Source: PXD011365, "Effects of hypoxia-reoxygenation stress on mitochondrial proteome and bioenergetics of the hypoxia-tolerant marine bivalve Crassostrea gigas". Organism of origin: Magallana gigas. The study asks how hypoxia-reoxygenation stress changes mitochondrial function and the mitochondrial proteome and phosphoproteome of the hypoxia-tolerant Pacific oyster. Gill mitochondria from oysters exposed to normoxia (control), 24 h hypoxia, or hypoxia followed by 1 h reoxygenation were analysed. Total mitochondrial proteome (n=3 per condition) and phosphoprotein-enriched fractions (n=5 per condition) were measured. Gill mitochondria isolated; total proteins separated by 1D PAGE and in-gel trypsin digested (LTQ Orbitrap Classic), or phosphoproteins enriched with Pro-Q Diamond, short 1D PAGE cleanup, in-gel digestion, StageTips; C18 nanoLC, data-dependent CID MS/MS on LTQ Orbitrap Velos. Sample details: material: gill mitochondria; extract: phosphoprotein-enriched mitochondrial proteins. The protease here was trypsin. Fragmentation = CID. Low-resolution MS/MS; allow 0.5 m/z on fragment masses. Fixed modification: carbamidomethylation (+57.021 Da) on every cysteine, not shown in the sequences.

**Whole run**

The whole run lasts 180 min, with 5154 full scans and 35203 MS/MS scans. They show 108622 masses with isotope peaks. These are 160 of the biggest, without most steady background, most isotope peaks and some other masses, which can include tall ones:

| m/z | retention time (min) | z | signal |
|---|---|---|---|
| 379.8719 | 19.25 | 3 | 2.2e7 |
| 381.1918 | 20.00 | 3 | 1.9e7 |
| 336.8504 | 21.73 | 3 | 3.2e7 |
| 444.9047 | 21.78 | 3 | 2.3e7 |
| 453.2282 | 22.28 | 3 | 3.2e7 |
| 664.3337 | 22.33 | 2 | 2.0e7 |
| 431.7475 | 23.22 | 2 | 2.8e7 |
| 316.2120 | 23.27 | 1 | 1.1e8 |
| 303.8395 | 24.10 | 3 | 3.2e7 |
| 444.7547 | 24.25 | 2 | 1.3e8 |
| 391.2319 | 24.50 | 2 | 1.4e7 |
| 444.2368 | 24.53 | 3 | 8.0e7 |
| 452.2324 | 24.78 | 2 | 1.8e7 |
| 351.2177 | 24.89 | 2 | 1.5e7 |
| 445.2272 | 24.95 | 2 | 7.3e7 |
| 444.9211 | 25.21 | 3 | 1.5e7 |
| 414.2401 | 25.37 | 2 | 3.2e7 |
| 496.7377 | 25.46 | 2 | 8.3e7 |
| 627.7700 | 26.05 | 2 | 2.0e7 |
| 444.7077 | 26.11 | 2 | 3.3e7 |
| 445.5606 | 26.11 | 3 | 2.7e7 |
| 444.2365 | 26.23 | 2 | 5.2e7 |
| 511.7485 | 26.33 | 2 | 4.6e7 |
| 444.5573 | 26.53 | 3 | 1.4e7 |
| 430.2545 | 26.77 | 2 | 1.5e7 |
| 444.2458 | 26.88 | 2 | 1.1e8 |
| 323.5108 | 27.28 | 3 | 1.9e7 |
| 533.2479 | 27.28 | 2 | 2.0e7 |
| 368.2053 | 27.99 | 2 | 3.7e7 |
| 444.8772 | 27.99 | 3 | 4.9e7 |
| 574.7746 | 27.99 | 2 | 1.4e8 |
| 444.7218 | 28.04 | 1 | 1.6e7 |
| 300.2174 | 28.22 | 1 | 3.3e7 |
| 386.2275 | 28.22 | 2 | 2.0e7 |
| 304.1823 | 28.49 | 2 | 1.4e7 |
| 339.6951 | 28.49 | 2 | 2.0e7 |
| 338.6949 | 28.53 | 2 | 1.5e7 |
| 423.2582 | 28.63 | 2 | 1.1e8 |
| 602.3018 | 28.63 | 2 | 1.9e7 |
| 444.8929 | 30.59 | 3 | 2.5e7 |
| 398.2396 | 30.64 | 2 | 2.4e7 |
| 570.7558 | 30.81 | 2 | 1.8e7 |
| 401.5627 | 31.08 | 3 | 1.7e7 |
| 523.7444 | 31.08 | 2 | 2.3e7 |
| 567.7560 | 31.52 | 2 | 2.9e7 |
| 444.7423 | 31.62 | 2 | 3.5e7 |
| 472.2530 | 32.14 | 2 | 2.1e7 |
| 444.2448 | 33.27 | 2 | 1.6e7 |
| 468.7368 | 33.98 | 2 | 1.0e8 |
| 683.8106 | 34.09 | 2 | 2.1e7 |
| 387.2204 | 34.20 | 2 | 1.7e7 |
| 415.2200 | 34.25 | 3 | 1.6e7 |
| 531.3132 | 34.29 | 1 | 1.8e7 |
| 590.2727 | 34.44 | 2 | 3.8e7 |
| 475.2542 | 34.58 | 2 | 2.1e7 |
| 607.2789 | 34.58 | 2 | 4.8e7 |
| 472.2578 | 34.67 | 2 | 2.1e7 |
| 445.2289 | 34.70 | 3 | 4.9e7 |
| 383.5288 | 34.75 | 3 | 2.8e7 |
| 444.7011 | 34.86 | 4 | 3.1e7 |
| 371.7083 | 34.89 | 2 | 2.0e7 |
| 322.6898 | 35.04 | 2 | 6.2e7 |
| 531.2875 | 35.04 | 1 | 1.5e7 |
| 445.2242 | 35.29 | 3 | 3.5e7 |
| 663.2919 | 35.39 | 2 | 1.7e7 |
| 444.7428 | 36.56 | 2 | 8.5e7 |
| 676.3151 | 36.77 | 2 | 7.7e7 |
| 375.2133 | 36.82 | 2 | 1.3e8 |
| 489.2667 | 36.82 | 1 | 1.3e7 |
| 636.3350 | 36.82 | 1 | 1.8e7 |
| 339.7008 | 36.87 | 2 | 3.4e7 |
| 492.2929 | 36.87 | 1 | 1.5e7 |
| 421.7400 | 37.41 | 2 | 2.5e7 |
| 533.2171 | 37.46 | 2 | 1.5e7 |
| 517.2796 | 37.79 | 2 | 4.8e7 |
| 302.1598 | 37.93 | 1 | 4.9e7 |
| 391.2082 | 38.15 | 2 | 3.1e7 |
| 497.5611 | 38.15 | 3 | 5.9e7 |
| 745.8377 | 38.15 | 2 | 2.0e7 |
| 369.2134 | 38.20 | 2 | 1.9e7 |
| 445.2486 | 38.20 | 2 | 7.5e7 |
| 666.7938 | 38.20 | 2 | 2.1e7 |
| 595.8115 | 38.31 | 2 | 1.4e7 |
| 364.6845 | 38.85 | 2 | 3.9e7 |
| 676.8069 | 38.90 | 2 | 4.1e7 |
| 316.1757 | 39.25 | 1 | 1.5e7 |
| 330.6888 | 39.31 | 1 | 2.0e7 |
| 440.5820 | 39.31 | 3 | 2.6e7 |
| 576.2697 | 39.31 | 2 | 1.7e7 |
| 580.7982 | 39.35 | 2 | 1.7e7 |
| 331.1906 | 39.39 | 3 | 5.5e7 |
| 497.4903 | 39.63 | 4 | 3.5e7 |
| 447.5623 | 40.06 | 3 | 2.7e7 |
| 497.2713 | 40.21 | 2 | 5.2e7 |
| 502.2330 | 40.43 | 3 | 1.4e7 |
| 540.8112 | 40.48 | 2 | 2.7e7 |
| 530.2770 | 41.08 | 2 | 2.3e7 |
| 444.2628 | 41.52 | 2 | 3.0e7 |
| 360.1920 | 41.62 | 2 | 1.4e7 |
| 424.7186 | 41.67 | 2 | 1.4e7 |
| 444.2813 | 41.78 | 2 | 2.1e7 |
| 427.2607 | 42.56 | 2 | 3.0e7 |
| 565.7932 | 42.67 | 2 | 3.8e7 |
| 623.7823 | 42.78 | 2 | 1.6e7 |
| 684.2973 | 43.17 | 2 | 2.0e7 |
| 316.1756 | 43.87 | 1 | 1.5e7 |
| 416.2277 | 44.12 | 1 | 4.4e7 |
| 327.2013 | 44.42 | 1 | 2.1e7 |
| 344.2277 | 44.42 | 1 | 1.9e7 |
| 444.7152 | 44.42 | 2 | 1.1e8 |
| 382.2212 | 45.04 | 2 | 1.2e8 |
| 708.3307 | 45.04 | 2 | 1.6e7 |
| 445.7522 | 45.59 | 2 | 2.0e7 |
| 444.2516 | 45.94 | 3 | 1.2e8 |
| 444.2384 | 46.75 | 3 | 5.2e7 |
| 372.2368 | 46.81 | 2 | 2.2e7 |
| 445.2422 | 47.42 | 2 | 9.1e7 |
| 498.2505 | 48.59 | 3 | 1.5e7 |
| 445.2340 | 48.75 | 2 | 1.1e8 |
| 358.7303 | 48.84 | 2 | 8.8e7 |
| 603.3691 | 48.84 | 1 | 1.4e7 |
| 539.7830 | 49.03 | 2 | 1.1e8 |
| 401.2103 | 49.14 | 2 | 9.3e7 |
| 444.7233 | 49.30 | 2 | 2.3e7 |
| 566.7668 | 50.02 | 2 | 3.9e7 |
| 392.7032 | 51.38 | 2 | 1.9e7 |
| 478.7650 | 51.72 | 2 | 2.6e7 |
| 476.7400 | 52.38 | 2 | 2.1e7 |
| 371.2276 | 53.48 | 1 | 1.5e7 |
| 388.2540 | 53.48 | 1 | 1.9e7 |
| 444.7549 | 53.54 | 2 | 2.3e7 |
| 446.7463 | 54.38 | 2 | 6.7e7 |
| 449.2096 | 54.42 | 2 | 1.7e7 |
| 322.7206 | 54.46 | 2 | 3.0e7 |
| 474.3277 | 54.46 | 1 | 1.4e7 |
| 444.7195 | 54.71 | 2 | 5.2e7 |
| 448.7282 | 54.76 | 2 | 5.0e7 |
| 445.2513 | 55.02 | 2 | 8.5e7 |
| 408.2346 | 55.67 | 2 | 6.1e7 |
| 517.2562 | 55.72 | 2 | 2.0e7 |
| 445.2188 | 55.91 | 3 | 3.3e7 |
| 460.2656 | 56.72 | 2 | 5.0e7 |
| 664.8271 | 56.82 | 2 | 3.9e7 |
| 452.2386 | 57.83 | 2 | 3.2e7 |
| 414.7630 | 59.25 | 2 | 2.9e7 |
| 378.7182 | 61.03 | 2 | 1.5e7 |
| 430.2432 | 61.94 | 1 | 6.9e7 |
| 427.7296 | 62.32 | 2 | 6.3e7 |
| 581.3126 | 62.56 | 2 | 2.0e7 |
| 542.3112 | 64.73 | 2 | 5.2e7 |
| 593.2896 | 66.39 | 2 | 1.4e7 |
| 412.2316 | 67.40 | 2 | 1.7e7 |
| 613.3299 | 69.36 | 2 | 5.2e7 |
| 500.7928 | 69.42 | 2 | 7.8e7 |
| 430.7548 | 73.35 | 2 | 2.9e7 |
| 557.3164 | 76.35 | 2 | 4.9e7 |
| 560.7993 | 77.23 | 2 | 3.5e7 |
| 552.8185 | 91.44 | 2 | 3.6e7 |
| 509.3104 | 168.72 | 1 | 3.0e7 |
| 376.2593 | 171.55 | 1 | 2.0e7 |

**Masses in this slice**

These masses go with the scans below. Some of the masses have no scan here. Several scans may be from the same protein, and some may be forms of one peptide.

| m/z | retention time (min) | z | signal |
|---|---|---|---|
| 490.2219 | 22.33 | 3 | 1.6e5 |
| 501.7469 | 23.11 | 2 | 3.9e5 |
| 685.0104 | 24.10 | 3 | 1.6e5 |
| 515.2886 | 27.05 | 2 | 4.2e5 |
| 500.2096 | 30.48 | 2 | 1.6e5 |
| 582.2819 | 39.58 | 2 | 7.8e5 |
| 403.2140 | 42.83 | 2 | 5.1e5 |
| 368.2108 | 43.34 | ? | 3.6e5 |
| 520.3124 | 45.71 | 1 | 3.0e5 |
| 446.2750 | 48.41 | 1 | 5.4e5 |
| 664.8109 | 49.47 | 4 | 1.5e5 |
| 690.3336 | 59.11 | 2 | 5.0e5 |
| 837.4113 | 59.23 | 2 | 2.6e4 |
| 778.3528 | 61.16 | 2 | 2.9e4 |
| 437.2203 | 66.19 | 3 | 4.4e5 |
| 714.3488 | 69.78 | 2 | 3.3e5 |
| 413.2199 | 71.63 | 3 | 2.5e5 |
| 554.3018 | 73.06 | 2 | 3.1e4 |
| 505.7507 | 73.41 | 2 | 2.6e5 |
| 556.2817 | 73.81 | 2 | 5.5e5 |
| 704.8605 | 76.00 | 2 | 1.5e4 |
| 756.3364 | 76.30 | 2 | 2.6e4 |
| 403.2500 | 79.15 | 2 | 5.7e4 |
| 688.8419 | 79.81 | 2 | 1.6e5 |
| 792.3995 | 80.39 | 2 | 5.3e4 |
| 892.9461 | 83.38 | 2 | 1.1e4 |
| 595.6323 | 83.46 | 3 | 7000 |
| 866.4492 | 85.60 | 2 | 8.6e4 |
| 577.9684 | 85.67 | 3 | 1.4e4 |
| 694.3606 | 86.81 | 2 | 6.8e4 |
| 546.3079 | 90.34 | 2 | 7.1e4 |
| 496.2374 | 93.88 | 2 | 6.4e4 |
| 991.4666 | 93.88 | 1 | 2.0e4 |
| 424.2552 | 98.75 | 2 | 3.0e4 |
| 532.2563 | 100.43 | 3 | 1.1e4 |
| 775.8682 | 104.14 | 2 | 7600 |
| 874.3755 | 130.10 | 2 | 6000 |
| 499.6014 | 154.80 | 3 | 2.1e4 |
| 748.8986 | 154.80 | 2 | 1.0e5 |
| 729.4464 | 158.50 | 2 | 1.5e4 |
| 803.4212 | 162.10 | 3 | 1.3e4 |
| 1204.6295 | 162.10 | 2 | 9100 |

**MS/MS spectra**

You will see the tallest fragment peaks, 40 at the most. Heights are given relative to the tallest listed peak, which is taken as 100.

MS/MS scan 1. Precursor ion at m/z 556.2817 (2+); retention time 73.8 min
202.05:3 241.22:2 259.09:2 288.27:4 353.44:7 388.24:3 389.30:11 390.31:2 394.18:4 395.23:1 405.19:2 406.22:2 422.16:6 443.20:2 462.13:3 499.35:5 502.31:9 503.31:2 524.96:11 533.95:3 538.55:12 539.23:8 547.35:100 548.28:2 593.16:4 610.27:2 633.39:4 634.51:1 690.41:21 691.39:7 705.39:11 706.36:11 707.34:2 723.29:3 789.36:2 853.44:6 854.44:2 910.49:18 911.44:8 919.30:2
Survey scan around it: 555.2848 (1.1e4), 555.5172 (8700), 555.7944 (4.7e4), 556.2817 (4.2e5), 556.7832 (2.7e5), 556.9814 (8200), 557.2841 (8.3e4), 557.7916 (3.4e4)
Assignment: unidentified

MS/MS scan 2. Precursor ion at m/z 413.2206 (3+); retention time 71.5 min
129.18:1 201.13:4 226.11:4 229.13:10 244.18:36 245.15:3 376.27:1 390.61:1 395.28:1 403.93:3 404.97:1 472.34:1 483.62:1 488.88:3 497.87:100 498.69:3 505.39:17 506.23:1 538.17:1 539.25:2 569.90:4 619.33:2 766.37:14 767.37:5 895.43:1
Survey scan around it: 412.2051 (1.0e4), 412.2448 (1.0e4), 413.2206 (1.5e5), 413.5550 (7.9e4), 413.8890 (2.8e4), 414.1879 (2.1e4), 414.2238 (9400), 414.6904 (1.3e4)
Assignment: VEFFKEVDPK - 0.99
Fragment ions:
m/z 201.13: a(2)
m/z 226.11: y(2)-H2O
m/z 229.13: b(2)
m/z 244.18: y(2)
m/z 488.88: b(8)-H2O^2+
m/z 497.87: b(8)^2+
m/z 505.39: y(8)^2+
m/z 569.90: y(9)^2+

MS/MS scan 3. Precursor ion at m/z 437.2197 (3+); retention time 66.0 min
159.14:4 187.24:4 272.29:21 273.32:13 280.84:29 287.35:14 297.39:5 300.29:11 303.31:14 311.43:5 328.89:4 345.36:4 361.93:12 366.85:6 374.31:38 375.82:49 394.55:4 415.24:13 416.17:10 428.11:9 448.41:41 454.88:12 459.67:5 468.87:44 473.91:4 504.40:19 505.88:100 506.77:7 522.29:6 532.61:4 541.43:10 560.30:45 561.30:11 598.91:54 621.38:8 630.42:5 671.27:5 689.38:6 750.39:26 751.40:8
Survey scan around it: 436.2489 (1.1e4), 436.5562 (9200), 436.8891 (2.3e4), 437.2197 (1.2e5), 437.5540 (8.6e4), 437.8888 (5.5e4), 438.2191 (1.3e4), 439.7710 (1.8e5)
Assignment: ALHAPMEWAQR - 0.99
Fragment ions:
m/z 159.14: imm W
m/z 280.84: y(4)^2+
m/z 303.31: y(2)
m/z 311.43: b(6)^2+
m/z 345.36: y(5)^2+
m/z 366.85: b(7)-H2O^2+
m/z 374.31: y(3)
m/z 375.82: b(7)^2+
m/z 468.87: b(8)^2+
m/z 504.40: b(9)^2+
m/z 560.30: y(4)
m/z 561.30: y(4) M+1
m/z 621.38: b(6)
m/z 689.38: y(5)
m/z 750.39: b(7)
m/z 751.40: b(7) M+1

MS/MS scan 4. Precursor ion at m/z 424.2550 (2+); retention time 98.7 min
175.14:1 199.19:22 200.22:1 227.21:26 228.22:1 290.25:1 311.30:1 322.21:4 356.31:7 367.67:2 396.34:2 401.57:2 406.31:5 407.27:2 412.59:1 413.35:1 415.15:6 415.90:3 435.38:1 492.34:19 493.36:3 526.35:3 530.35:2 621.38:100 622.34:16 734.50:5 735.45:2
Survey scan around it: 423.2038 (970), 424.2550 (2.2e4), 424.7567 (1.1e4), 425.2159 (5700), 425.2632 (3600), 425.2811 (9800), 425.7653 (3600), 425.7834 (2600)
Assignment: ILEGIFR - 0.99
Fragment ions:
m/z 175.14: y(1)
m/z 199.19: a(2)
m/z 227.21: b(2)
m/z 322.21: y(2)
m/z 356.31: b(3)
m/z 415.15: precursor-H2O^2+
m/z 492.34: y(4)
m/z 493.36: y(4) M+1
m/z 526.35: b(5)
m/z 621.38: y(5)
m/z 622.34: y(5) M+1
m/z 734.50: y(6)
m/z 735.45: y(6) M+1

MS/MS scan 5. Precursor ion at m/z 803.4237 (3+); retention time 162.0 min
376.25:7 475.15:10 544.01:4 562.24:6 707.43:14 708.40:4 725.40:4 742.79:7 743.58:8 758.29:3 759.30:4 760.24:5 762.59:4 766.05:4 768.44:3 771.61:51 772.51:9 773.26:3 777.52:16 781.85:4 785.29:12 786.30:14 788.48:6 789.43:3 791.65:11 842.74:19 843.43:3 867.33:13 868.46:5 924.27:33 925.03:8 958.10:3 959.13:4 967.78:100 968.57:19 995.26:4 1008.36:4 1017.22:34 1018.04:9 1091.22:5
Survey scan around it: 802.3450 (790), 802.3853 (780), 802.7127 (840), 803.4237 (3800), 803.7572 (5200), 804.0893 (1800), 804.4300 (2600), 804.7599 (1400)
Assignment: [Acetyl]-ADFVSYAAGALITTVTHPLGYAK - 0.90
Fragment ions:
m/z 376.25: b(3)
m/z 475.15: b(4)
m/z 562.24: b(5)
m/z 707.43: y(13)^2+
m/z 725.40: b(6)
m/z 742.79: y(14)^2+
m/z 771.61: y(15)^2+
m/z 785.29: y(7)
m/z 842.74: y(17)^2+
m/z 867.33: b(8)
m/z 924.27: b(9) or y(18)^2+
m/z 967.78: y(19)^2+
m/z 995.26: b(10)
m/z 1017.22: y(20)^2+

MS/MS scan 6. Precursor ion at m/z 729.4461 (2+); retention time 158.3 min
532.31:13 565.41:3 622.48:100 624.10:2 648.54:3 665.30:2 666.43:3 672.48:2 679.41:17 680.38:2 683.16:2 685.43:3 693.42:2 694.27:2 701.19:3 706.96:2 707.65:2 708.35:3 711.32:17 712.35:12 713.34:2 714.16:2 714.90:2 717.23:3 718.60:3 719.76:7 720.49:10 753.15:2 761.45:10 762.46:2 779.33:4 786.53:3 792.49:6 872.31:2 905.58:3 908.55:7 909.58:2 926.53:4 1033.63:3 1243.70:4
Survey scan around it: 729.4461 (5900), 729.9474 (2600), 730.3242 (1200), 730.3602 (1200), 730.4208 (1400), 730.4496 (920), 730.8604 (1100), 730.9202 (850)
Assignment: TIPLQILFPLFR - 0.99
Fragment ions:
m/z 532.31: y(4)
m/z 622.48: y(10)^2+
m/z 648.54: b(6)-H2O
m/z 666.43: b(6)
m/z 679.41: y(5)
m/z 680.38: y(5) M+1
m/z 720.49: precursor-H2O^2+
m/z 761.45: b(7)-H2O
m/z 792.49: y(6)
m/z 905.58: y(7)
m/z 908.55: b(8)-H2O
m/z 926.53: b(8)
m/z 1033.63: y(8)
m/z 1243.70: y(10)

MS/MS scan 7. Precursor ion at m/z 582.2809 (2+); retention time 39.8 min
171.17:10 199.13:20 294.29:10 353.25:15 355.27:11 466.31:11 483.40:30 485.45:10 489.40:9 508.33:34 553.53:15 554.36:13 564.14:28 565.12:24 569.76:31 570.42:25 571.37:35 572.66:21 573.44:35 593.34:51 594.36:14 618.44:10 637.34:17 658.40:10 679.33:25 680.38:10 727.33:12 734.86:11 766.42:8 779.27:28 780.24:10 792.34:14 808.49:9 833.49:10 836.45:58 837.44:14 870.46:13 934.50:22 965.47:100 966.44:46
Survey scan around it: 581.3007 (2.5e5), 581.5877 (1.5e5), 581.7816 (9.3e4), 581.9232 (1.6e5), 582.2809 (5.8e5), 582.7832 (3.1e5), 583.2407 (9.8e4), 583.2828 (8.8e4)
Assignment: VVEGGEPSDFK - 0.99
Fragment ions:
m/z 171.17: a(2)
m/z 199.13: b(2)
m/z 294.29: y(2)
m/z 483.40: y(9)^2+
m/z 571.37: b(6)
m/z 573.44: precursor-H2O^2+
m/z 593.34: y(5)
m/z 594.36: y(5) M+1
m/z 779.27: y(7)
m/z 780.24: y(7) M+1
m/z 836.45: y(8)
m/z 837.44: y(8) M+1
m/z 870.46: b(9)
m/z 965.47: y(9)
m/z 966.44: y(9) M+1

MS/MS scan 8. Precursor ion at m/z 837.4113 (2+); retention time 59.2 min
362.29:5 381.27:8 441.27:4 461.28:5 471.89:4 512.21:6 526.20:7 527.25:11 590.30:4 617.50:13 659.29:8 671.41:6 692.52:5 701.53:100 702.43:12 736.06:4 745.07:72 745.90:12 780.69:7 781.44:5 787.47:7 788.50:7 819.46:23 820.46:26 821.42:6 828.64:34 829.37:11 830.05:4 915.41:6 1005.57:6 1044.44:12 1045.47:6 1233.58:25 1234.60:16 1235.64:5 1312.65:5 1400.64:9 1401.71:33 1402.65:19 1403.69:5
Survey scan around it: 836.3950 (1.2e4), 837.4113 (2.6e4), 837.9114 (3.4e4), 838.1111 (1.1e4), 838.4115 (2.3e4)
Assignment: NASPAPFAEQAEVTNK - 0.90
Fragment ions:
m/z 362.29: y(3)
m/z 441.27: b(5)
m/z 461.28: y(4)
m/z 590.30: y(5)
m/z 617.50: y(11)^2+
m/z 692.52: y(13)-H2O^2+
m/z 701.53: y(13)^2+
m/z 736.06: y(14)-H2O^2+
m/z 745.07: y(14)^2+
m/z 780.69: y(15)^2+
m/z 828.64: precursor-H2O^2+
m/z 829.37: precursor-NH3^2+
m/z 1233.58: y(11)
m/z 1234.60: y(11) M+1
m/z 1312.65: b(13)
m/z 1401.71: y(13)
m/z 1402.65: y(13) M+1

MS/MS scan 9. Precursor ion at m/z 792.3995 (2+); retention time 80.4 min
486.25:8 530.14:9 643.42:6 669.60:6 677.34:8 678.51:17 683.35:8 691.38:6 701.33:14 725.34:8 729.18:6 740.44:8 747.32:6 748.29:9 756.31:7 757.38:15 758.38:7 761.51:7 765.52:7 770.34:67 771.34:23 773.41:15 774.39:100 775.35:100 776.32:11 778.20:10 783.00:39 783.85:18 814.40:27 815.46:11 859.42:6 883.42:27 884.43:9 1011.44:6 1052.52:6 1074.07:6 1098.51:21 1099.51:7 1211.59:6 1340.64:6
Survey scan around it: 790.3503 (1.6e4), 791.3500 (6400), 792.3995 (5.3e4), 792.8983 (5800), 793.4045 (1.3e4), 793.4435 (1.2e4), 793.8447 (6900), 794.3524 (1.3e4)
Assignment: ASDVLSQLPDEGGAPK - 0.90
Fragment ions:
m/z 486.25: b(5)
m/z 683.35: b(7)-H2O
m/z 701.33: b(7)
m/z 770.34: y(8)
m/z 771.34: y(8) M+1
m/z 783.00: precursor-H2O^2+
m/z 814.40: b(8)
m/z 815.46: b(8) M+1
m/z 883.42: y(9)
m/z 884.43: y(9) M+1
m/z 1011.44: y(10)
m/z 1098.51: y(11)
m/z 1099.51: y(11) M+1
m/z 1211.59: y(12)
m/z 1340.64: b(14)

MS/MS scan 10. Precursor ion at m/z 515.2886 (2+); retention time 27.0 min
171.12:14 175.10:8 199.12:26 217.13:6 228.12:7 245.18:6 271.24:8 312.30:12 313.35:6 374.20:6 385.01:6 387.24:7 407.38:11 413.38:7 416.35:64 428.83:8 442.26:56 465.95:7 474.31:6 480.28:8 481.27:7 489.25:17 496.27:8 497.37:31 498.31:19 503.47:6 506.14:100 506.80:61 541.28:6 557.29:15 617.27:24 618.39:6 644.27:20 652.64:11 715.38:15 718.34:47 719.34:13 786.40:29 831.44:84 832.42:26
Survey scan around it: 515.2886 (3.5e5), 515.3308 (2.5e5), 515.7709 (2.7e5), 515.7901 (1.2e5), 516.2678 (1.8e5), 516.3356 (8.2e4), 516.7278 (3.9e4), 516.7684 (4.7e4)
Assignment: VVLTQDAQR - 0.99
Fragment ions:
m/z 171.12: a(2)
m/z 175.10: y(1)
m/z 199.12: b(2)
m/z 245.18: y(4)^2+
m/z 312.30: b(3)
m/z 374.20: y(3)
m/z 407.38: y(7)-H2O^2+
m/z 413.38: b(4)
m/z 416.35: y(7)^2+
m/z 465.95: y(8)^2+
m/z 489.25: y(4)
m/z 506.14: precursor-H2O^2+
m/z 541.28: b(5)
m/z 617.27: y(5)
m/z 618.39: y(5) M+1
m/z 718.34: y(6)
m/z 719.34: y(6) M+1
m/z 831.44: y(7)
m/z 832.42: y(7) M+1

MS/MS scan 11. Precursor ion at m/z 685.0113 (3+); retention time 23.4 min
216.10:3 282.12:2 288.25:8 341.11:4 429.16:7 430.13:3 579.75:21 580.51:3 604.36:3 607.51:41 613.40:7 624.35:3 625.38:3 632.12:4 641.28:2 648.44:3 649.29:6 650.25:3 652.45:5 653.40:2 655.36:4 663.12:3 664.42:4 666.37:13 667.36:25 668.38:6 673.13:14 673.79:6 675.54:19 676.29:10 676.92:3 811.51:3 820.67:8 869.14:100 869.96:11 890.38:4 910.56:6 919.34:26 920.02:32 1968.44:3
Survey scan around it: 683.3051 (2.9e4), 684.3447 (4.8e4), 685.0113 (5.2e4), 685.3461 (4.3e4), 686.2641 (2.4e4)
Assignment: SQTPPSQSPKPAQDSVPSSK - 0.90
Fragment ions:
m/z 579.75: y(17)^3+
m/z 604.36: y(6)
m/z 607.51: y(18)-H2O^3+ or b(18)^3+
m/z 613.40: y(18)^3+
m/z 655.36: y(13)-H2O^2+
m/z 664.42: y(13)^2+
m/z 667.36: b(13)^2+
m/z 811.51: y(16)-H2O^2+
m/z 820.67: y(16)^2+
m/z 869.14: y(17)^2+
m/z 919.34: y(18)^2+

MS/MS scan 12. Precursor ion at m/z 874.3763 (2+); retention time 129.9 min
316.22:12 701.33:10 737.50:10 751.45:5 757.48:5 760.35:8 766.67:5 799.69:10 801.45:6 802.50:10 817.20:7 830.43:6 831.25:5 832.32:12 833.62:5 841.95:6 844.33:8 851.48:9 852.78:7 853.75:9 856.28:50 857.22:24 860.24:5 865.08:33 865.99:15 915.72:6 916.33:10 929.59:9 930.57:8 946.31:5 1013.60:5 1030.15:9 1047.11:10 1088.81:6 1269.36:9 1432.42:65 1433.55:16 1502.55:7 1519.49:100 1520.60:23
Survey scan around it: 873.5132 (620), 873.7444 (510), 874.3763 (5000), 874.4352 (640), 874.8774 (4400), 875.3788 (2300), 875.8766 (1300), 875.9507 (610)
Assignment: VPDQNFMNCYYSPL - 0.90
Fragment ions:
m/z 316.22: y(3)
m/z 701.33: b(6)
m/z 802.50: y(6)
m/z 832.32: b(7)
m/z 865.08: precursor-H2O^2+
m/z 916.33: y(7)
m/z 946.31: b(8)
m/z 1047.11: y(8)
m/z 1269.36: b(10)
m/z 1432.42: b(11)
m/z 1433.55: b(11) M+1
m/z 1502.55: b(12)-NH3
m/z 1519.49: b(12)
m/z 1520.60: b(12) M+1

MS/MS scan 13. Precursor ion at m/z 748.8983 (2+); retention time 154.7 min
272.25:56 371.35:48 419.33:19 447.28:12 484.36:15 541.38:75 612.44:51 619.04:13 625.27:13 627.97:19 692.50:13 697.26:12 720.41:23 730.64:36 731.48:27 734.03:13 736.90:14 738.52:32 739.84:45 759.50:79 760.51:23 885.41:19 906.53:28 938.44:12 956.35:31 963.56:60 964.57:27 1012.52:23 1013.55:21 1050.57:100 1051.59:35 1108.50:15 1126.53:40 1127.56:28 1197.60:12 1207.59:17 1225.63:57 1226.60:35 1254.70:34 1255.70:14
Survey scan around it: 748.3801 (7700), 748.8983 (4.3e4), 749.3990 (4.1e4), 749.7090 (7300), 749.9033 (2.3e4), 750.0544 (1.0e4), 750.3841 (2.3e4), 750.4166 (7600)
Assignment: LEGFSGFFAGLVPR - 0.99
Fragment ions:
m/z 272.25: y(2)
m/z 371.35: y(3)
m/z 419.33: a(4)
m/z 447.28: b(4)
m/z 484.36: y(4)
m/z 541.38: y(5)
m/z 612.44: y(6)
m/z 619.04: y(12)-H2O^2+
m/z 627.97: y(12)^2+
m/z 692.50: y(13)^2+
m/z 720.41: b(7)-H2O
m/z 738.52: b(7)
m/z 739.84: precursor-H2O^2+
m/z 759.50: y(7)
m/z 760.51: y(7) M+1
m/z 885.41: b(8)
m/z 906.53: y(8)
m/z 938.44: b(9)-H2O
m/z 956.35: b(9)
m/z 963.56: y(9)
m/z 964.57: y(9) M+1
m/z 1013.55: b(10)
m/z 1050.57: y(10)
m/z 1051.59: y(10) M+1
m/z 1108.50: b(11)-H2O
m/z 1126.53: b(11)
m/z 1127.56: b(11) M+1
m/z 1197.60: y(11)
m/z 1207.59: b(12)-H2O
m/z 1225.63: b(12)
m/z 1226.60: b(12) M+1
m/z 1254.70: y(12)
m/z 1255.70: y(12) M+1

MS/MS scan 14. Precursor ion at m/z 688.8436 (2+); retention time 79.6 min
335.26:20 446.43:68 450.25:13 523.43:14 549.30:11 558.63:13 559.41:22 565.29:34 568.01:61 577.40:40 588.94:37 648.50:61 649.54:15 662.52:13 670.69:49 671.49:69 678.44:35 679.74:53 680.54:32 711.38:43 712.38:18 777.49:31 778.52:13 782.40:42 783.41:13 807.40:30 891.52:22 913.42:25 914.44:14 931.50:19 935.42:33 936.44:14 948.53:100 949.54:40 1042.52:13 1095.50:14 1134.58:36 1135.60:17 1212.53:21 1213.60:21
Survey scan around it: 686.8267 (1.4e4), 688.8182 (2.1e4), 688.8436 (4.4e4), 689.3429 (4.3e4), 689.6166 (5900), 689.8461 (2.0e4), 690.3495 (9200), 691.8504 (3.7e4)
Assignment: ELGEGNEAMSLVK - 0.90
Fragment ions:
m/z 446.43: y(4) or y(8)^2+
m/z 559.41: y(5)-H2O
m/z 568.01: y(11)^2+
m/z 577.40: y(5)
m/z 648.50: y(6)
m/z 649.54: y(6) M+1
m/z 679.74: precursor-H2O^2+
m/z 711.38: b(7)-H2O
m/z 777.49: y(7)
m/z 778.52: y(7) M+1
m/z 782.40: b(8)-H2O
m/z 891.52: y(8)
m/z 913.42: b(9)-H2O
m/z 931.50: b(9) or y(9)-NH3
m/z 948.53: y(9)
m/z 949.54: y(9) M+1
m/z 1134.58: y(11)
m/z 1135.60: y(11) M+1
m/z 1212.53: b(12)-H2O

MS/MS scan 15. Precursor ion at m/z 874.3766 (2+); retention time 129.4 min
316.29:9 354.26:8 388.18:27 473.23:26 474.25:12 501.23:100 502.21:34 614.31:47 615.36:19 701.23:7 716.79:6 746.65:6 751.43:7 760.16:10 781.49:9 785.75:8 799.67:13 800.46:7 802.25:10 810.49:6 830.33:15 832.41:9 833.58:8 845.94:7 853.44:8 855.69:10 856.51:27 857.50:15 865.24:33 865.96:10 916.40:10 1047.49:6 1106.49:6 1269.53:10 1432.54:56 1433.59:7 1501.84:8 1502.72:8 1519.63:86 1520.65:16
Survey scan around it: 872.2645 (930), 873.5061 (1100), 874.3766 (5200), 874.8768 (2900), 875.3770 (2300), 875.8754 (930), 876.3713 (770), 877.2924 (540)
The same precursor as scan 12. The peaks in common include that scan's b(7), b(10), b(11), b(12), y(3), y(6), y(7) and y(8).
Assignment: VPDQNFMNCYYSPL - 0.99
Fragment ions:
m/z 316.29: y(3)
m/z 701.23: b(6)
m/z 802.25: y(6)
m/z 832.41: b(7)
m/z 865.24: precursor-H2O^2+
m/z 916.40: y(7)
m/z 1047.49: y(8)
m/z 1106.49: b(9)
m/z 1269.53: b(10)
m/z 1432.54: b(11)
m/z 1433.59: b(11) M+1
m/z 1519.63: b(12)
m/z 1520.65: b(12) M+1

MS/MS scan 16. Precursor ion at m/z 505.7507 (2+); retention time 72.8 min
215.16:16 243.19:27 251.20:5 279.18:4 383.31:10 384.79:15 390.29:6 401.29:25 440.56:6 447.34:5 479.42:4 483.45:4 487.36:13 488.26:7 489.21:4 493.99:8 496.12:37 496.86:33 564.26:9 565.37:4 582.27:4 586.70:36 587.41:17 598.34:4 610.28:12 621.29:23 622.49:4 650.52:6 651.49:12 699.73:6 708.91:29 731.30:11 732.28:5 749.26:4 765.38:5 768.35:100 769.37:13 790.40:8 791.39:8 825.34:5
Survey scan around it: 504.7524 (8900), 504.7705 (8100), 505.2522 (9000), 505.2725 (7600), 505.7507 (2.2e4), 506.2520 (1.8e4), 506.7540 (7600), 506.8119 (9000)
Assignment: LEFGYPER - 0.99
Fragment ions:
m/z 215.16: a(2)
m/z 243.19: b(2)
m/z 384.79: y(6)^2+
m/z 390.29: b(3)
m/z 401.29: y(3)
m/z 447.34: b(4)
m/z 496.86: precursor-H2O^2+
m/z 564.26: y(4)
m/z 565.37: y(4) M+1
m/z 582.27: a(5)
m/z 610.28: b(5)
m/z 621.29: y(5)
m/z 622.49: y(5) M+1
m/z 768.35: y(6)
m/z 769.37: y(6) M+1

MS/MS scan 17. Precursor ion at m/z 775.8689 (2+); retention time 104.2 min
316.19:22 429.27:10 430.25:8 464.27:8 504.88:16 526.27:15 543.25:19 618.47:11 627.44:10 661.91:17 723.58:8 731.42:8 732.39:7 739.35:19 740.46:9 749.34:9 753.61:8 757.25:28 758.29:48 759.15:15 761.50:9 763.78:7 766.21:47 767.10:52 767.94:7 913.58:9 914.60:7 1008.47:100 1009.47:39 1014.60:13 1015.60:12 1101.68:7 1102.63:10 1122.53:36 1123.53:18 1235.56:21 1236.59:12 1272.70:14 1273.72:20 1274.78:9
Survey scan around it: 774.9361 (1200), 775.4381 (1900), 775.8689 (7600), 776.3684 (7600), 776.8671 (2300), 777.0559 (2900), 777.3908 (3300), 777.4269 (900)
Assignment: WEINPGDGAFYGPK - 0.90
Fragment ions:
m/z 316.19: b(2)
m/z 429.27: b(3)
m/z 464.27: y(4)
m/z 504.88: y(10)^2+
m/z 526.27: b(4)-NH3
m/z 543.25: b(4)
m/z 618.47: y(12)^2+
m/z 739.35: y(7)
m/z 740.46: y(7) M+1
m/z 767.10: precursor-H2O^2+
m/z 1008.47: y(10)
m/z 1009.47: y(10) M+1
m/z 1122.53: y(11)
m/z 1123.53: y(11) M+1
m/z 1235.56: y(12)
m/z 1236.59: y(12) M+1

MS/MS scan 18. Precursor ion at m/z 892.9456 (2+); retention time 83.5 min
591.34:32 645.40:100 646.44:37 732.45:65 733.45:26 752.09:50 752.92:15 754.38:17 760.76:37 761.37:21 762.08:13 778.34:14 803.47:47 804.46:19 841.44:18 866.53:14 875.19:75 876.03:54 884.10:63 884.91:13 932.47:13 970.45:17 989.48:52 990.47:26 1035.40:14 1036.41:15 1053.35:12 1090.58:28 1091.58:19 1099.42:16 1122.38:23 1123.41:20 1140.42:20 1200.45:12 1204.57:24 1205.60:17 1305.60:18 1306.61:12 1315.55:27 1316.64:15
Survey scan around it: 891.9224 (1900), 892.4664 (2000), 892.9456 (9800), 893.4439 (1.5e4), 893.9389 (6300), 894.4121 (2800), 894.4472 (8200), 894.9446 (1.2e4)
Assignment: TYSQTNTGEASPFLIR - 0.99
Fragment ions:
m/z 645.40: y(5)
m/z 646.44: y(5) M+1
m/z 732.45: y(6)
m/z 733.45: y(6) M+1
m/z 760.76: y(14)^2+
m/z 778.34: b(7)-H2O
m/z 803.47: y(7)
m/z 804.46: y(7) M+1
m/z 884.10: precursor-H2O^2+
m/z 932.47: y(8)
m/z 989.48: y(9)
m/z 990.47: y(9) M+1
m/z 1035.40: b(10)-H2O
m/z 1036.41: b(10)-NH3
m/z 1053.35: b(10)
m/z 1090.58: y(10)
m/z 1091.58: y(10) M+1
m/z 1122.38: b(11)-H2O
m/z 1140.42: b(11)
m/z 1204.57: y(11)
m/z 1205.60: y(11) M+1
m/z 1305.60: y(12)
m/z 1306.61: y(12) M+1

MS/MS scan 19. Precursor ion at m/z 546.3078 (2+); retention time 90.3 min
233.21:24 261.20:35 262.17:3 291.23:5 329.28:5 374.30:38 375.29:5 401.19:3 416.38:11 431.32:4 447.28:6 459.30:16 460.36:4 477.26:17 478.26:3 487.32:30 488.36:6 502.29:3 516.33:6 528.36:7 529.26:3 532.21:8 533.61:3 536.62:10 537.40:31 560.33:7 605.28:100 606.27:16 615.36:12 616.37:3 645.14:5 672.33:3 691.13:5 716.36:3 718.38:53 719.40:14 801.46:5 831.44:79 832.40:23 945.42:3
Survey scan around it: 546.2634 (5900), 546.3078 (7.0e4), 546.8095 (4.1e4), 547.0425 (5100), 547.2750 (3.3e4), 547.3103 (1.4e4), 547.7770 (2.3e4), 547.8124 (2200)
Assignment: FLLLGAGESGK - 0.99
Fragment ions:
m/z 233.21: a(2)
m/z 261.20: b(2)
m/z 291.23: y(3)
m/z 374.30: b(3)
m/z 375.29: b(3) M+1
m/z 416.38: y(9)^2+
m/z 459.30: a(4)
m/z 477.26: y(5)
m/z 478.26: y(5) M+1
m/z 487.32: b(4)
m/z 488.36: b(4) M+1
m/z 516.33: a(5)
m/z 537.40: precursor-H2O^2+
m/z 605.28: y(7)
m/z 606.27: y(7) M+1
m/z 615.36: b(6)
m/z 616.37: b(6) M+1
m/z 672.33: b(7)
m/z 718.38: y(8)
m/z 719.40: y(8) M+1
m/z 801.46: b(8)
m/z 831.44: y(9)
m/z 832.40: y(9) M+1
m/z 945.42: b(10)

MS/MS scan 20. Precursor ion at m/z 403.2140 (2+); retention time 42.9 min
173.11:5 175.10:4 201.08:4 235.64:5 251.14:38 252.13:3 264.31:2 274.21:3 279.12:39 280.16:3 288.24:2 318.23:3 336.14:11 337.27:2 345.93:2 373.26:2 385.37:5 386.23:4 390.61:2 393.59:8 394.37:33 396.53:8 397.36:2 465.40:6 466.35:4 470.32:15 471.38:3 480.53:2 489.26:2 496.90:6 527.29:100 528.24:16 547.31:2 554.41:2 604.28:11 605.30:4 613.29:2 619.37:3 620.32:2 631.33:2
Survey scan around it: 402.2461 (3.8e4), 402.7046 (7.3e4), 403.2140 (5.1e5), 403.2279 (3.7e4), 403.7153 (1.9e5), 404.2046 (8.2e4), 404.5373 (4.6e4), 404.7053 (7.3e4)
Assignment: DYGPVVR - 0.99
Fragment ions:
m/z 175.10: y(1)
m/z 235.64: y(4)^2+
m/z 251.14: a(2)
m/z 264.31: y(5)^2+
m/z 274.21: y(2)
m/z 279.12: b(2)
m/z 318.23: b(3)-H2O
m/z 336.14: b(3)
m/z 373.26: y(3)
m/z 394.37: precursor-H2O^2+
m/z 470.32: y(4)
m/z 471.38: y(4) M+1
m/z 527.29: y(5)
m/z 528.24: y(5) M+1
m/z 613.29: b(6)-H2O
m/z 631.33: b(6)

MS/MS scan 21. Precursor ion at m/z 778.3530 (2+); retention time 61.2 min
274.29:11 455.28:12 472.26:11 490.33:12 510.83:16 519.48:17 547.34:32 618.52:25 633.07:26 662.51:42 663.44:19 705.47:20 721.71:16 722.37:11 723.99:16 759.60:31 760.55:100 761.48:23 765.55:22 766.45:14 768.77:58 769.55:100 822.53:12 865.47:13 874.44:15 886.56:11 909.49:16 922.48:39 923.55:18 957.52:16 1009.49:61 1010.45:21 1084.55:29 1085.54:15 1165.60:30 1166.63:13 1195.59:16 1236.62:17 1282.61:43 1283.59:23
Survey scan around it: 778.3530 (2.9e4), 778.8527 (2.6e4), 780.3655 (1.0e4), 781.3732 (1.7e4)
Assignment: LCSWSGCSAGTITR - 0.99
Fragment ions:
m/z 274.29: b(2)
m/z 472.26: y(4)-H2O
m/z 490.33: y(4)
m/z 547.34: y(5)
m/z 618.52: y(6)
m/z 705.47: y(7)
m/z 769.55: precursor-H2O^2+
m/z 865.47: y(8)
m/z 922.48: y(9)
m/z 923.55: y(9) M+1
m/z 1009.49: y(10)
m/z 1010.45: y(10) M+1
m/z 1195.59: y(11)
m/z 1282.61: y(12)
m/z 1283.59: y(12) M+1

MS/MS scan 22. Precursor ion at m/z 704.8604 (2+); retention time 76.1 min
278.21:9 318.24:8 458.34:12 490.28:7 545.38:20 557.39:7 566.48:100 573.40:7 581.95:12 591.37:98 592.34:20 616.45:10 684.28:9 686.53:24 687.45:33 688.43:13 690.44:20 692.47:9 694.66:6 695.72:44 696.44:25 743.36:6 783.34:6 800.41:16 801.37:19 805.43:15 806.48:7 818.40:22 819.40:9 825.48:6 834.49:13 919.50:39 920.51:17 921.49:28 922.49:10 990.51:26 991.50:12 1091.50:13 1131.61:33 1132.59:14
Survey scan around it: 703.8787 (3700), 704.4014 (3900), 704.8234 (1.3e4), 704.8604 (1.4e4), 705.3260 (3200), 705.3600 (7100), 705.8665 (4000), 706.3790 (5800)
Assignment: YNPISMSAPSTLK - 0.90
Fragment ions:
m/z 278.21: b(2)
m/z 545.38: y(5)
m/z 557.39: b(5)-H2O
m/z 566.48: y(11)^2+
m/z 616.45: y(6)
m/z 695.72: precursor-H2O^2+
m/z 834.49: y(8)
m/z 921.49: y(9)
m/z 922.49: y(9) M+1
m/z 1131.61: y(11)

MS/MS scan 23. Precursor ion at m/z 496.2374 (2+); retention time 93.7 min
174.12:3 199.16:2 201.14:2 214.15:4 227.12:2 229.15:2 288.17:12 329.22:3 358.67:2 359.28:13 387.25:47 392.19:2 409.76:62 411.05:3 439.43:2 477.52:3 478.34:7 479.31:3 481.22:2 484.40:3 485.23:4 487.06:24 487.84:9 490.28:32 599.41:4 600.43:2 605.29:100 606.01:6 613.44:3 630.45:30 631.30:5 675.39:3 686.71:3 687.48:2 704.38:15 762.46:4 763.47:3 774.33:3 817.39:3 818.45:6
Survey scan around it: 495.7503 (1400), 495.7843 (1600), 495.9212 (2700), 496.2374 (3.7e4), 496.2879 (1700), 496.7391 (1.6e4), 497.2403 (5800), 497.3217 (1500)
Assignment: [Acetyl]-MNVDPAFR - 0.99
Fragment ions:
m/z 174.12: b(1)
m/z 288.17: b(2)
m/z 359.28: a(3)
m/z 387.25: b(3)
m/z 409.76: y(7)^2+
m/z 485.23: b(4)-NH3
m/z 487.06: precursor-H2O^2+
m/z 490.28: y(4)
m/z 599.41: b(5)
m/z 600.43: b(5) M+1
m/z 605.29: y(5)
m/z 704.38: y(6)
m/z 817.39: b(7)
m/z 818.45: y(7)

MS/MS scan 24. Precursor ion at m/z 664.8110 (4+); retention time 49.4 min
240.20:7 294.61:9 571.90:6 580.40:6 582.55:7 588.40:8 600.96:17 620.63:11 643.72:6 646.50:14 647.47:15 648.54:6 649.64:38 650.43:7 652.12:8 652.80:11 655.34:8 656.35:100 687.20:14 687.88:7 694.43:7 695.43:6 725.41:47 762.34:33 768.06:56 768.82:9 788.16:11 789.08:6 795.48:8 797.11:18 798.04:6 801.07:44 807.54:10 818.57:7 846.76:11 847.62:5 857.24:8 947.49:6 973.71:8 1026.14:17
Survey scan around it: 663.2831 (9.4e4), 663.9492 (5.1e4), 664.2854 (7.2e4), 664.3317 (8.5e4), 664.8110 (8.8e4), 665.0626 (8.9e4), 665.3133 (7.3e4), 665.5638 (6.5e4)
Assignment: QQVQNLSNMSHNASAVEDDPEKSK - 0.99
Fragment ions:
m/z 240.20: b(2)-NH3
m/z 294.61: y(5)^2+
m/z 580.40: b(5)-H2O
m/z 582.55: y(16)^3+
m/z 588.40: y(5)
m/z 620.63: y(17)^3+
m/z 649.64: y(18)^3+
m/z 687.20: y(19)^3+
m/z 694.43: b(6)-NH3
m/z 725.41: y(20)^3+
m/z 768.06: y(21)^3+
m/z 797.11: b(15)-H2O^2+
m/z 801.07: y(22)^3+
m/z 807.54: y(15)^2+
m/z 818.57: y(7)
m/z 846.76: b(16)-H2O^2+ or b(16)-NH3^2+
m/z 947.49: y(8)
m/z 973.71: y(18)^2+
m/z 1026.14: b(19)-H2O^2+

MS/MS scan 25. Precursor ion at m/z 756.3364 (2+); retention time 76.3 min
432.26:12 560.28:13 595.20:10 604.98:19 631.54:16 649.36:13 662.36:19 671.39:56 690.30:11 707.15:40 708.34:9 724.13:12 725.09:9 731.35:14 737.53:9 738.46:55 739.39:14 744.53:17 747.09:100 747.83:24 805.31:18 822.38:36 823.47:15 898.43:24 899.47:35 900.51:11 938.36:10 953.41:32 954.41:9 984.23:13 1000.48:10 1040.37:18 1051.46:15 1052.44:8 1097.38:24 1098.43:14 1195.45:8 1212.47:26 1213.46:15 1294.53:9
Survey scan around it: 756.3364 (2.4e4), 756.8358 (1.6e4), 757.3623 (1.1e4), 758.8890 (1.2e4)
Assignment: VAEN[Deamidated]GSMDFQDVAK - 0.95
Fragment ions:
m/z 432.26: y(4)
m/z 560.28: y(5)
m/z 671.39: y(12)^2+
m/z 690.30: b(7) or y(6)-NH3
m/z 707.15: y(6) or y(13)^2+
m/z 747.09: precursor-H2O^2+
m/z 805.31: b(8)
m/z 822.38: y(7)
m/z 823.47: y(7) M+1
m/z 953.41: y(8)
m/z 954.41: y(8) M+1
m/z 1040.37: y(9)
m/z 1097.38: y(10)
m/z 1098.43: y(10) M+1
m/z 1195.45: b(11)
m/z 1212.47: y(11)
m/z 1213.46: y(11) M+1
m/z 1294.53: b(12)

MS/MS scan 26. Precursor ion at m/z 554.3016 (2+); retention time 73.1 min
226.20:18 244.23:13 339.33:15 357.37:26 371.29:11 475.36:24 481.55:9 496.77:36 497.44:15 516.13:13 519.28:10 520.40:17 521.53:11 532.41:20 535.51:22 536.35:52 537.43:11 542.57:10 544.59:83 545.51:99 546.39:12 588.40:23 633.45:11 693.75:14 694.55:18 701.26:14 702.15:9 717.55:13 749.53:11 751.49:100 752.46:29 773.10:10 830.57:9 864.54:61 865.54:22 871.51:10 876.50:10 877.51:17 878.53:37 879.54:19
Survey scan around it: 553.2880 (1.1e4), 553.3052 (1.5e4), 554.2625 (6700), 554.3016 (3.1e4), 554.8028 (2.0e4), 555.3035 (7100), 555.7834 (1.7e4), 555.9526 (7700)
Assignment: DKIYLWNR - 0.98
Fragment ions:
m/z 226.20: b(2)-H2O
m/z 244.23: b(2)
m/z 339.33: b(3)-H2O
m/z 357.37: b(3)
m/z 475.36: y(3)
m/z 496.77: y(7)^2+
m/z 520.40: b(4)
m/z 545.51: precursor-H2O^2+
m/z 588.40: y(4)
m/z 633.45: b(5)
m/z 751.49: y(5)
m/z 752.46: y(5) M+1
m/z 864.54: y(6)
m/z 865.54: y(6) M+1

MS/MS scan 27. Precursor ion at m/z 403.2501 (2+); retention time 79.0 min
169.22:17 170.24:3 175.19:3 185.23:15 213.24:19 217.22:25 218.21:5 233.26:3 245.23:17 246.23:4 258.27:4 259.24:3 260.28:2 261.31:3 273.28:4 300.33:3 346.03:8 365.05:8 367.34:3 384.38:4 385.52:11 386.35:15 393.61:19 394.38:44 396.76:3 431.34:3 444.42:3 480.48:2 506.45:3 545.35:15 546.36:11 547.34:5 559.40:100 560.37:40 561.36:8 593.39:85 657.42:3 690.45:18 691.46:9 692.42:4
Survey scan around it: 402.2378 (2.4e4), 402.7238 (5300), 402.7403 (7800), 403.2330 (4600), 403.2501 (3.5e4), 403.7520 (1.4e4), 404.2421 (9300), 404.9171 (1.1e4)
Assignment: VISLFAR - 0.85; else VLSIFAR - 0.10
Fragment ions, taking the likeliest candidate:
m/z 175.19: y(1)
m/z 185.23: a(2)
m/z 213.24: b(2)
m/z 246.23: y(2)
m/z 300.33: b(3)
m/z 394.38: precursor-H2O^2+
m/z 506.45: y(4)
m/z 593.39: y(5)

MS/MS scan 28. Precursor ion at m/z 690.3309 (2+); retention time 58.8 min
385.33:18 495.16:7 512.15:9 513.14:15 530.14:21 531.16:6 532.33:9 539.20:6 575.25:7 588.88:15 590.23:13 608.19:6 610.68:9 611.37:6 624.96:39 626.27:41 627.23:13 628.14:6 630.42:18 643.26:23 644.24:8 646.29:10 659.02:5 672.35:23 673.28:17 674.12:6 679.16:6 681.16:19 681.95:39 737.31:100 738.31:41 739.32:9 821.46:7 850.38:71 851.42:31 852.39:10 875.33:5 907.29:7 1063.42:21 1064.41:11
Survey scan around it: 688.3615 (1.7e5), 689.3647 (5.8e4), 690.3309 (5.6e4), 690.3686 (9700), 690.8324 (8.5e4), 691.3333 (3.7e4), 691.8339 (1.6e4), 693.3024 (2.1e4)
Assignment: NSDGGVLPTGSYGR - 0.90
Fragment ions:
m/z 512.15: b(6)-H2O
m/z 513.14: b(6)-NH3
m/z 530.14: b(6)
m/z 531.16: b(6) M+1
m/z 532.33: y(11)^2+
m/z 539.20: y(5)
m/z 590.23: y(12)^2+
m/z 626.27: b(7)-NH3
m/z 627.23: b(7)-NH3 M+1
m/z 643.26: b(7)
m/z 644.24: b(7) M+1
m/z 681.16: precursor-H2O^2+
m/z 737.31: y(7)
m/z 738.31: y(7) M+1
m/z 850.38: y(8)
m/z 851.42: y(8) M+1
m/z 1063.42: y(11)
m/z 1064.41: y(11) M+1

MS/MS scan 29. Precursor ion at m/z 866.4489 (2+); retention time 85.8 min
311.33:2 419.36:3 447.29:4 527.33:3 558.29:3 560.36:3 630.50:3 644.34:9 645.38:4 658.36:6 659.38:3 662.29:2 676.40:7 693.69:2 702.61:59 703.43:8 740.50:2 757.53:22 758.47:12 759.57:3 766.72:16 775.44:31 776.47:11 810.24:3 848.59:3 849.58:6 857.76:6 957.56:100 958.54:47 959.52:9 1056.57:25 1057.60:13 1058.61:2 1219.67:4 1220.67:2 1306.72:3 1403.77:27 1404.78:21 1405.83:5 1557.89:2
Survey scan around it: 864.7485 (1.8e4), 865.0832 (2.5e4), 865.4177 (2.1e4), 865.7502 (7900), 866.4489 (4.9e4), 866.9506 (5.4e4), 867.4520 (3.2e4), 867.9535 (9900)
Assignment: ISQPSYVPTEQDVLR - 0.99
Fragment ions:
m/z 311.33: b(3)-H2O
m/z 630.50: y(5)
m/z 658.36: b(6)-H2O
m/z 676.40: b(6)
m/z 702.61: y(12)^2+
m/z 757.53: b(7)-H2O or y(13)-H2O^2+
m/z 766.72: y(13)^2+
m/z 775.44: b(7)
m/z 776.47: b(7) M+1
m/z 810.24: y(14)^2+
m/z 957.56: y(8)
m/z 958.54: y(8) M+1
m/z 1056.57: y(9)
m/z 1057.60: y(9) M+1
m/z 1219.67: y(10)
m/z 1220.67: y(10) M+1
m/z 1306.72: y(11)
m/z 1403.77: y(12)
m/z 1404.78: y(12) M+1
m/z 1557.89: b(14)

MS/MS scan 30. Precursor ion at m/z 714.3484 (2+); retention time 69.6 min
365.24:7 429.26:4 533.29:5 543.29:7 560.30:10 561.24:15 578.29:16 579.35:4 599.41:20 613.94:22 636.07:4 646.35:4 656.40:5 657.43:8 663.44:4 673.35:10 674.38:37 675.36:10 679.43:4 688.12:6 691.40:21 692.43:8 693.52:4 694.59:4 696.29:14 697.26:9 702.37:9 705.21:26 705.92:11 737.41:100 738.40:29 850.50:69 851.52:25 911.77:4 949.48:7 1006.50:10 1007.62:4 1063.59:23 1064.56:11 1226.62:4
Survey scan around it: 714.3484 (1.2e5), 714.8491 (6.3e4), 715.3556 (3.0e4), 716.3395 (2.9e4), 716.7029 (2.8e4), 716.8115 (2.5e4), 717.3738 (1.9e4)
Assignment: NSYGGVLPTGSYGR - 0.99
Fragment ions:
m/z 365.24: b(3)
m/z 560.30: b(6)-H2O
m/z 561.24: b(6)-NH3
m/z 578.29: b(6)
m/z 579.35: b(6) M+1
m/z 613.94: y(12)^2+
m/z 657.43: y(13)^2+
m/z 663.44: a(7)
m/z 673.35: b(7)-H2O
m/z 674.38: b(7)-NH3
m/z 675.36: b(7)-NH3 M+1
m/z 691.40: b(7)
m/z 692.43: b(7) M+1
m/z 705.21: precursor-H2O^2+
m/z 737.41: y(7)
m/z 738.40: y(7) M+1
m/z 850.50: y(8)
m/z 851.52: y(8) M+1
m/z 949.48: y(9)
m/z 1006.50: y(10)
m/z 1007.62: y(10) M+1
m/z 1063.59: y(11)
m/z 1064.56: y(11) M+1
m/z 1226.62: y(12)

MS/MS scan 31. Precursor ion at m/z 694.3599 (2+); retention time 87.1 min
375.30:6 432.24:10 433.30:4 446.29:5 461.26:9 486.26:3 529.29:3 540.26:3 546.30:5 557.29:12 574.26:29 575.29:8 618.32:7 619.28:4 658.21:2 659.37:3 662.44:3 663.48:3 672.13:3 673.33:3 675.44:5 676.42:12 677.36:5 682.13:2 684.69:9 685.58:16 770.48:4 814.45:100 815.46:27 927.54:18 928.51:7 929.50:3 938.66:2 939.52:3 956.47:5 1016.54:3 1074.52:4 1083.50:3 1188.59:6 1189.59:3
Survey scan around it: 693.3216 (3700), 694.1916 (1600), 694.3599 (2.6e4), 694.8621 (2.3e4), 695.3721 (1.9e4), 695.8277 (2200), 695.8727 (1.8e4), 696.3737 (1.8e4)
Assignment: AQNFLPVSVCPR - 0.99
Fragment ions:
m/z 432.24: y(3)
m/z 461.26: b(4)
m/z 546.30: a(5)
m/z 557.29: b(5)-NH3
m/z 574.26: b(5)
m/z 575.29: b(5) M+1
m/z 618.32: y(5)
m/z 685.58: precursor-H2O^2+
m/z 770.48: b(7)
m/z 814.45: y(7)
m/z 815.46: y(7) M+1
m/z 927.54: y(8)
m/z 938.66: b(9)-H2O
m/z 939.52: b(9)-NH3
m/z 956.47: b(9)
m/z 1074.52: y(9)
m/z 1188.59: y(10)
m/z 1189.59: y(10) M+1

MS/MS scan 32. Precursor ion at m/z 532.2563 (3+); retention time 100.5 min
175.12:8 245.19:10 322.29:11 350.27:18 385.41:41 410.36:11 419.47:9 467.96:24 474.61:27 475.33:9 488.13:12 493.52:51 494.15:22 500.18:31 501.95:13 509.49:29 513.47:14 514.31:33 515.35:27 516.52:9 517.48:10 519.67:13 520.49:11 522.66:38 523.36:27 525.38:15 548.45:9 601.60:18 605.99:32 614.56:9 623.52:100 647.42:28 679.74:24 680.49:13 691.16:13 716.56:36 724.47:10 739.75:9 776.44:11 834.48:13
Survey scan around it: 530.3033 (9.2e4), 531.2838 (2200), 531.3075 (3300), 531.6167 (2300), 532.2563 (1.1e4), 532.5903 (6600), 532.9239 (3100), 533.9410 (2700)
Assignment: YWKDPEEFDPLR - 0.99
Fragment ions:
m/z 175.12: y(1)
m/z 322.29: a(2)
m/z 350.27: b(2)
m/z 385.41: y(3)
m/z 410.36: b(6)^2+
m/z 500.18: y(4)
m/z 501.95: y(8)^2+
m/z 548.45: b(8)^2+
m/z 605.99: b(9)^2+
m/z 623.52: y(10)^2+
m/z 647.42: y(5)
m/z 716.56: y(11)^2+
m/z 776.44: y(6)

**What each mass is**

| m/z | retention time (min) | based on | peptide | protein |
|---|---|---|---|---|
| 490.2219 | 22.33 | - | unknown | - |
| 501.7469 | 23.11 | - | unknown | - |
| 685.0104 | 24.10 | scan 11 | SQTPPSQSPKPAQDSVPSSK | Armadillo repeat-containing domain-containing protein (A0A8W8LKC9) |
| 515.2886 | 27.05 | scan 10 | VVLTQDAQR | Ras-related protein Rab-35 (A0A8W8KBX5) |
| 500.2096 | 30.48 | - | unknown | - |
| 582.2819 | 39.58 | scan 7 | VVEGGEPSDFK | Villin-1 (K1RGK4) |
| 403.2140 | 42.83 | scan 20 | DYGPVVR | CYP356A1 |
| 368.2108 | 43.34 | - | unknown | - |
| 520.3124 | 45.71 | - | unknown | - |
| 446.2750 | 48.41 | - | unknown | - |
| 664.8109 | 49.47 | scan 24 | QQVQNLSNMSHNASAVEDDPEKSK | Armadillo repeat-containing domain-containing protein (A0A8W8LKC9) |
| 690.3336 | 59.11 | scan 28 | NSDGGVLPTGSYGR | a variant or close relative of Apextrin C-terminal domain-containing protein (A0A8W8LXT0) |
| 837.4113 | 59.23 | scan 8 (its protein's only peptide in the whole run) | NASPAPFAEQAEVTNK | carbonyl reductase (NADPH) (A0A8W8KDM0) (rests on one peptide) |
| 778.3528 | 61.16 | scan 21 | LCSWSGCSAGTITR | Metalloendopeptidase (A0A8W8P5E3) |
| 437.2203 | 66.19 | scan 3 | ALHAPMEWAQR | CS domain-containing protein (A0A8W8ME18) |
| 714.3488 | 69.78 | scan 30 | NSYGGVLPTGSYGR | Apextrin C-terminal domain-containing protein (A0A8W8LXT0) |
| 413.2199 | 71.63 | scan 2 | VEFFKEVDPK | CS domain-containing protein (A0A8W8ME18) |
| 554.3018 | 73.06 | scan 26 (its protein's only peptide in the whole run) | DKIYLWNR | General transcription factor 3C polypeptide 1 (K1R465) (rests on one peptide) |
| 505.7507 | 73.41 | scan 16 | LEFGYPER | Guanine nucleotide-binding protein G(i) subunit alpha (A0A8W8LPX9) |
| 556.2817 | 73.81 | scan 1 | unknown | - |
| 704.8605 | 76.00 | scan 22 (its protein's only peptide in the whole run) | YNPISMSAPSTLK | FCH domain only protein 2 (A0A8W8MYP8) (rests on one peptide) |
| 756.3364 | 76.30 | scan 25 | VAEN[Deamidated]GSMDFQDVAK | Villin-1 (K1RGK4) |
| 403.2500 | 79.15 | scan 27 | VISLFAR | Mitochondrial intermediate peptidase (K1PHN5) |
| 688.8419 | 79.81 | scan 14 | ELGEGNEAMSLVK | Villin-1 (K1RGK4) |
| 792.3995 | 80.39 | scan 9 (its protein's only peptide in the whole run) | ASDVLSQLPDEGGAPK | Peroxisomal membrane protein PEX13 (K1PNM8) (rests on one peptide) |
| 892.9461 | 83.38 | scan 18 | TYSQTNTGEASPFLIR | Metalloendopeptidase (A0A8W8P5E3) |
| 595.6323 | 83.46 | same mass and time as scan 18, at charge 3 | TYSQTNTGEASPFLIR | Metalloendopeptidase (A0A8W8P5E3) |
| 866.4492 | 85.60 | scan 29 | ISQPSYVPTEQDVLR | Guanine nucleotide-binding protein G(i) subunit alpha (A0A8W8LPX9) |
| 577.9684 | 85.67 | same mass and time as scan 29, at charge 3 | ISQPSYVPTEQDVLR | Guanine nucleotide-binding protein G(i) subunit alpha (A0A8W8LPX9) |
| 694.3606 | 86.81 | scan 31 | AQNFLPVSVCPR | DZIP3-like HEPN domain-containing protein (A0A8W8JTI0) |
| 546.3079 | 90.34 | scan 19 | FLLLGAGESGK | Guanine nucleotide-binding protein G(i) subunit alpha (A0A8W8LPX9) |
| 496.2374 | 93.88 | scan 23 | [Acetyl]-MNVDPAFR | Villin-1 (K1RGK4) |
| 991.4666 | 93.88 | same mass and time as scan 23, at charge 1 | [Acetyl]-MNVDPAFR | Villin-1 (K1RGK4) |
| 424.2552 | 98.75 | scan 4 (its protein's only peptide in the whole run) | ILEGIFR | GPI-anchor transamidase component GPAA1 (K1P7R7) (rests on one peptide) |
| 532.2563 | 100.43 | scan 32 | YWKDPEEFDPLR | CYP356A1 |
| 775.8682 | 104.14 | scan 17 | WEINPGDGAFYGPK | threonine--tRNA ligase (A0A8W8HP85) |
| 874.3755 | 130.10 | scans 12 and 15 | VPDQNFMNCYYSPL | Apextrin C-terminal domain-containing protein (A0A8W8LXT0) |
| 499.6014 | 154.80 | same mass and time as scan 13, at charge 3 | LEGFSGFFAGLVPR | Mitochondrial carrier-like protein 2 (A0A8W8MVH8) |
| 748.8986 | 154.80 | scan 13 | LEGFSGFFAGLVPR | Mitochondrial carrier-like protein 2 (A0A8W8MVH8) |
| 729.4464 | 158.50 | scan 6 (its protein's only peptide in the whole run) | TIPLQILFPLFR | Palmitoyltransferase (A0A8W8I3Q2) (rests on one peptide) |
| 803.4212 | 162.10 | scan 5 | [Acetyl]-ADFVSYAAGALITTVTHPLGYAK | Mitochondrial carrier-like protein 2 (A0A8W8MVH8) |
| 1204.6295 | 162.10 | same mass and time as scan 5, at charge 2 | [Acetyl]-ADFVSYAAGALITTVTHPLGYAK | Mitochondrial carrier-like protein 2 (A0A8W8MVH8) |

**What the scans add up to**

- Scans 2 and 3: 2 peptides of CS domain-containing protein (A0A8W8ME18, Magallana gigas). These scans cover residues 14-24 and 66-75 of its 186 residues.
- Scans 5 and 13: 2 peptides of Mitochondrial carrier-like protein 2 (A0A8W8MVH8, Magallana gigas). These scans cover residues 2-24 and 169-182 of its 304 residues.
- Scans 7, 14, 23 and 25: 4 peptides of Villin-1 (CGI_10025594, K1RGK4, Magallana gigas). These scans cover residues 1-8, 335-345, 732-744 and 746-759 of its 819 residues.
- Scans 11 and 24: 2 peptides of Armadillo repeat-containing domain-containing protein (A0A8W8LKC9, Magallana gigas). These scans cover residues 264-283 and 360-383 of its 589 residues.
- Scans 12, 15, 28 and 30: 3 peptides of Apextrin C-terminal domain-containing protein (A0A8W8LXT0, Magallana gigas) or of its close relatives.
- Scans 16, 19 and 29: 3 peptides of Guanine nucleotide-binding protein G(i) subunit alpha (A0A8W8LPX9, Magallana gigas). These scans cover residues 39-49, 96-103 and 165-179 of its 357 residues.
- Scans 18 and 21: 2 peptides of Metalloendopeptidase (A0A8W8P5E3, Magallana gigas). These scans cover residues 454-469 and 564-577 of its 1228 residues.
- Scans 20 and 32: 2 peptides of Steroid 21-hydroxylase (CYP356A1, A6YRK7, Magallana gigas). These scans cover residues 63-69 and 405-416 of its 500 residues.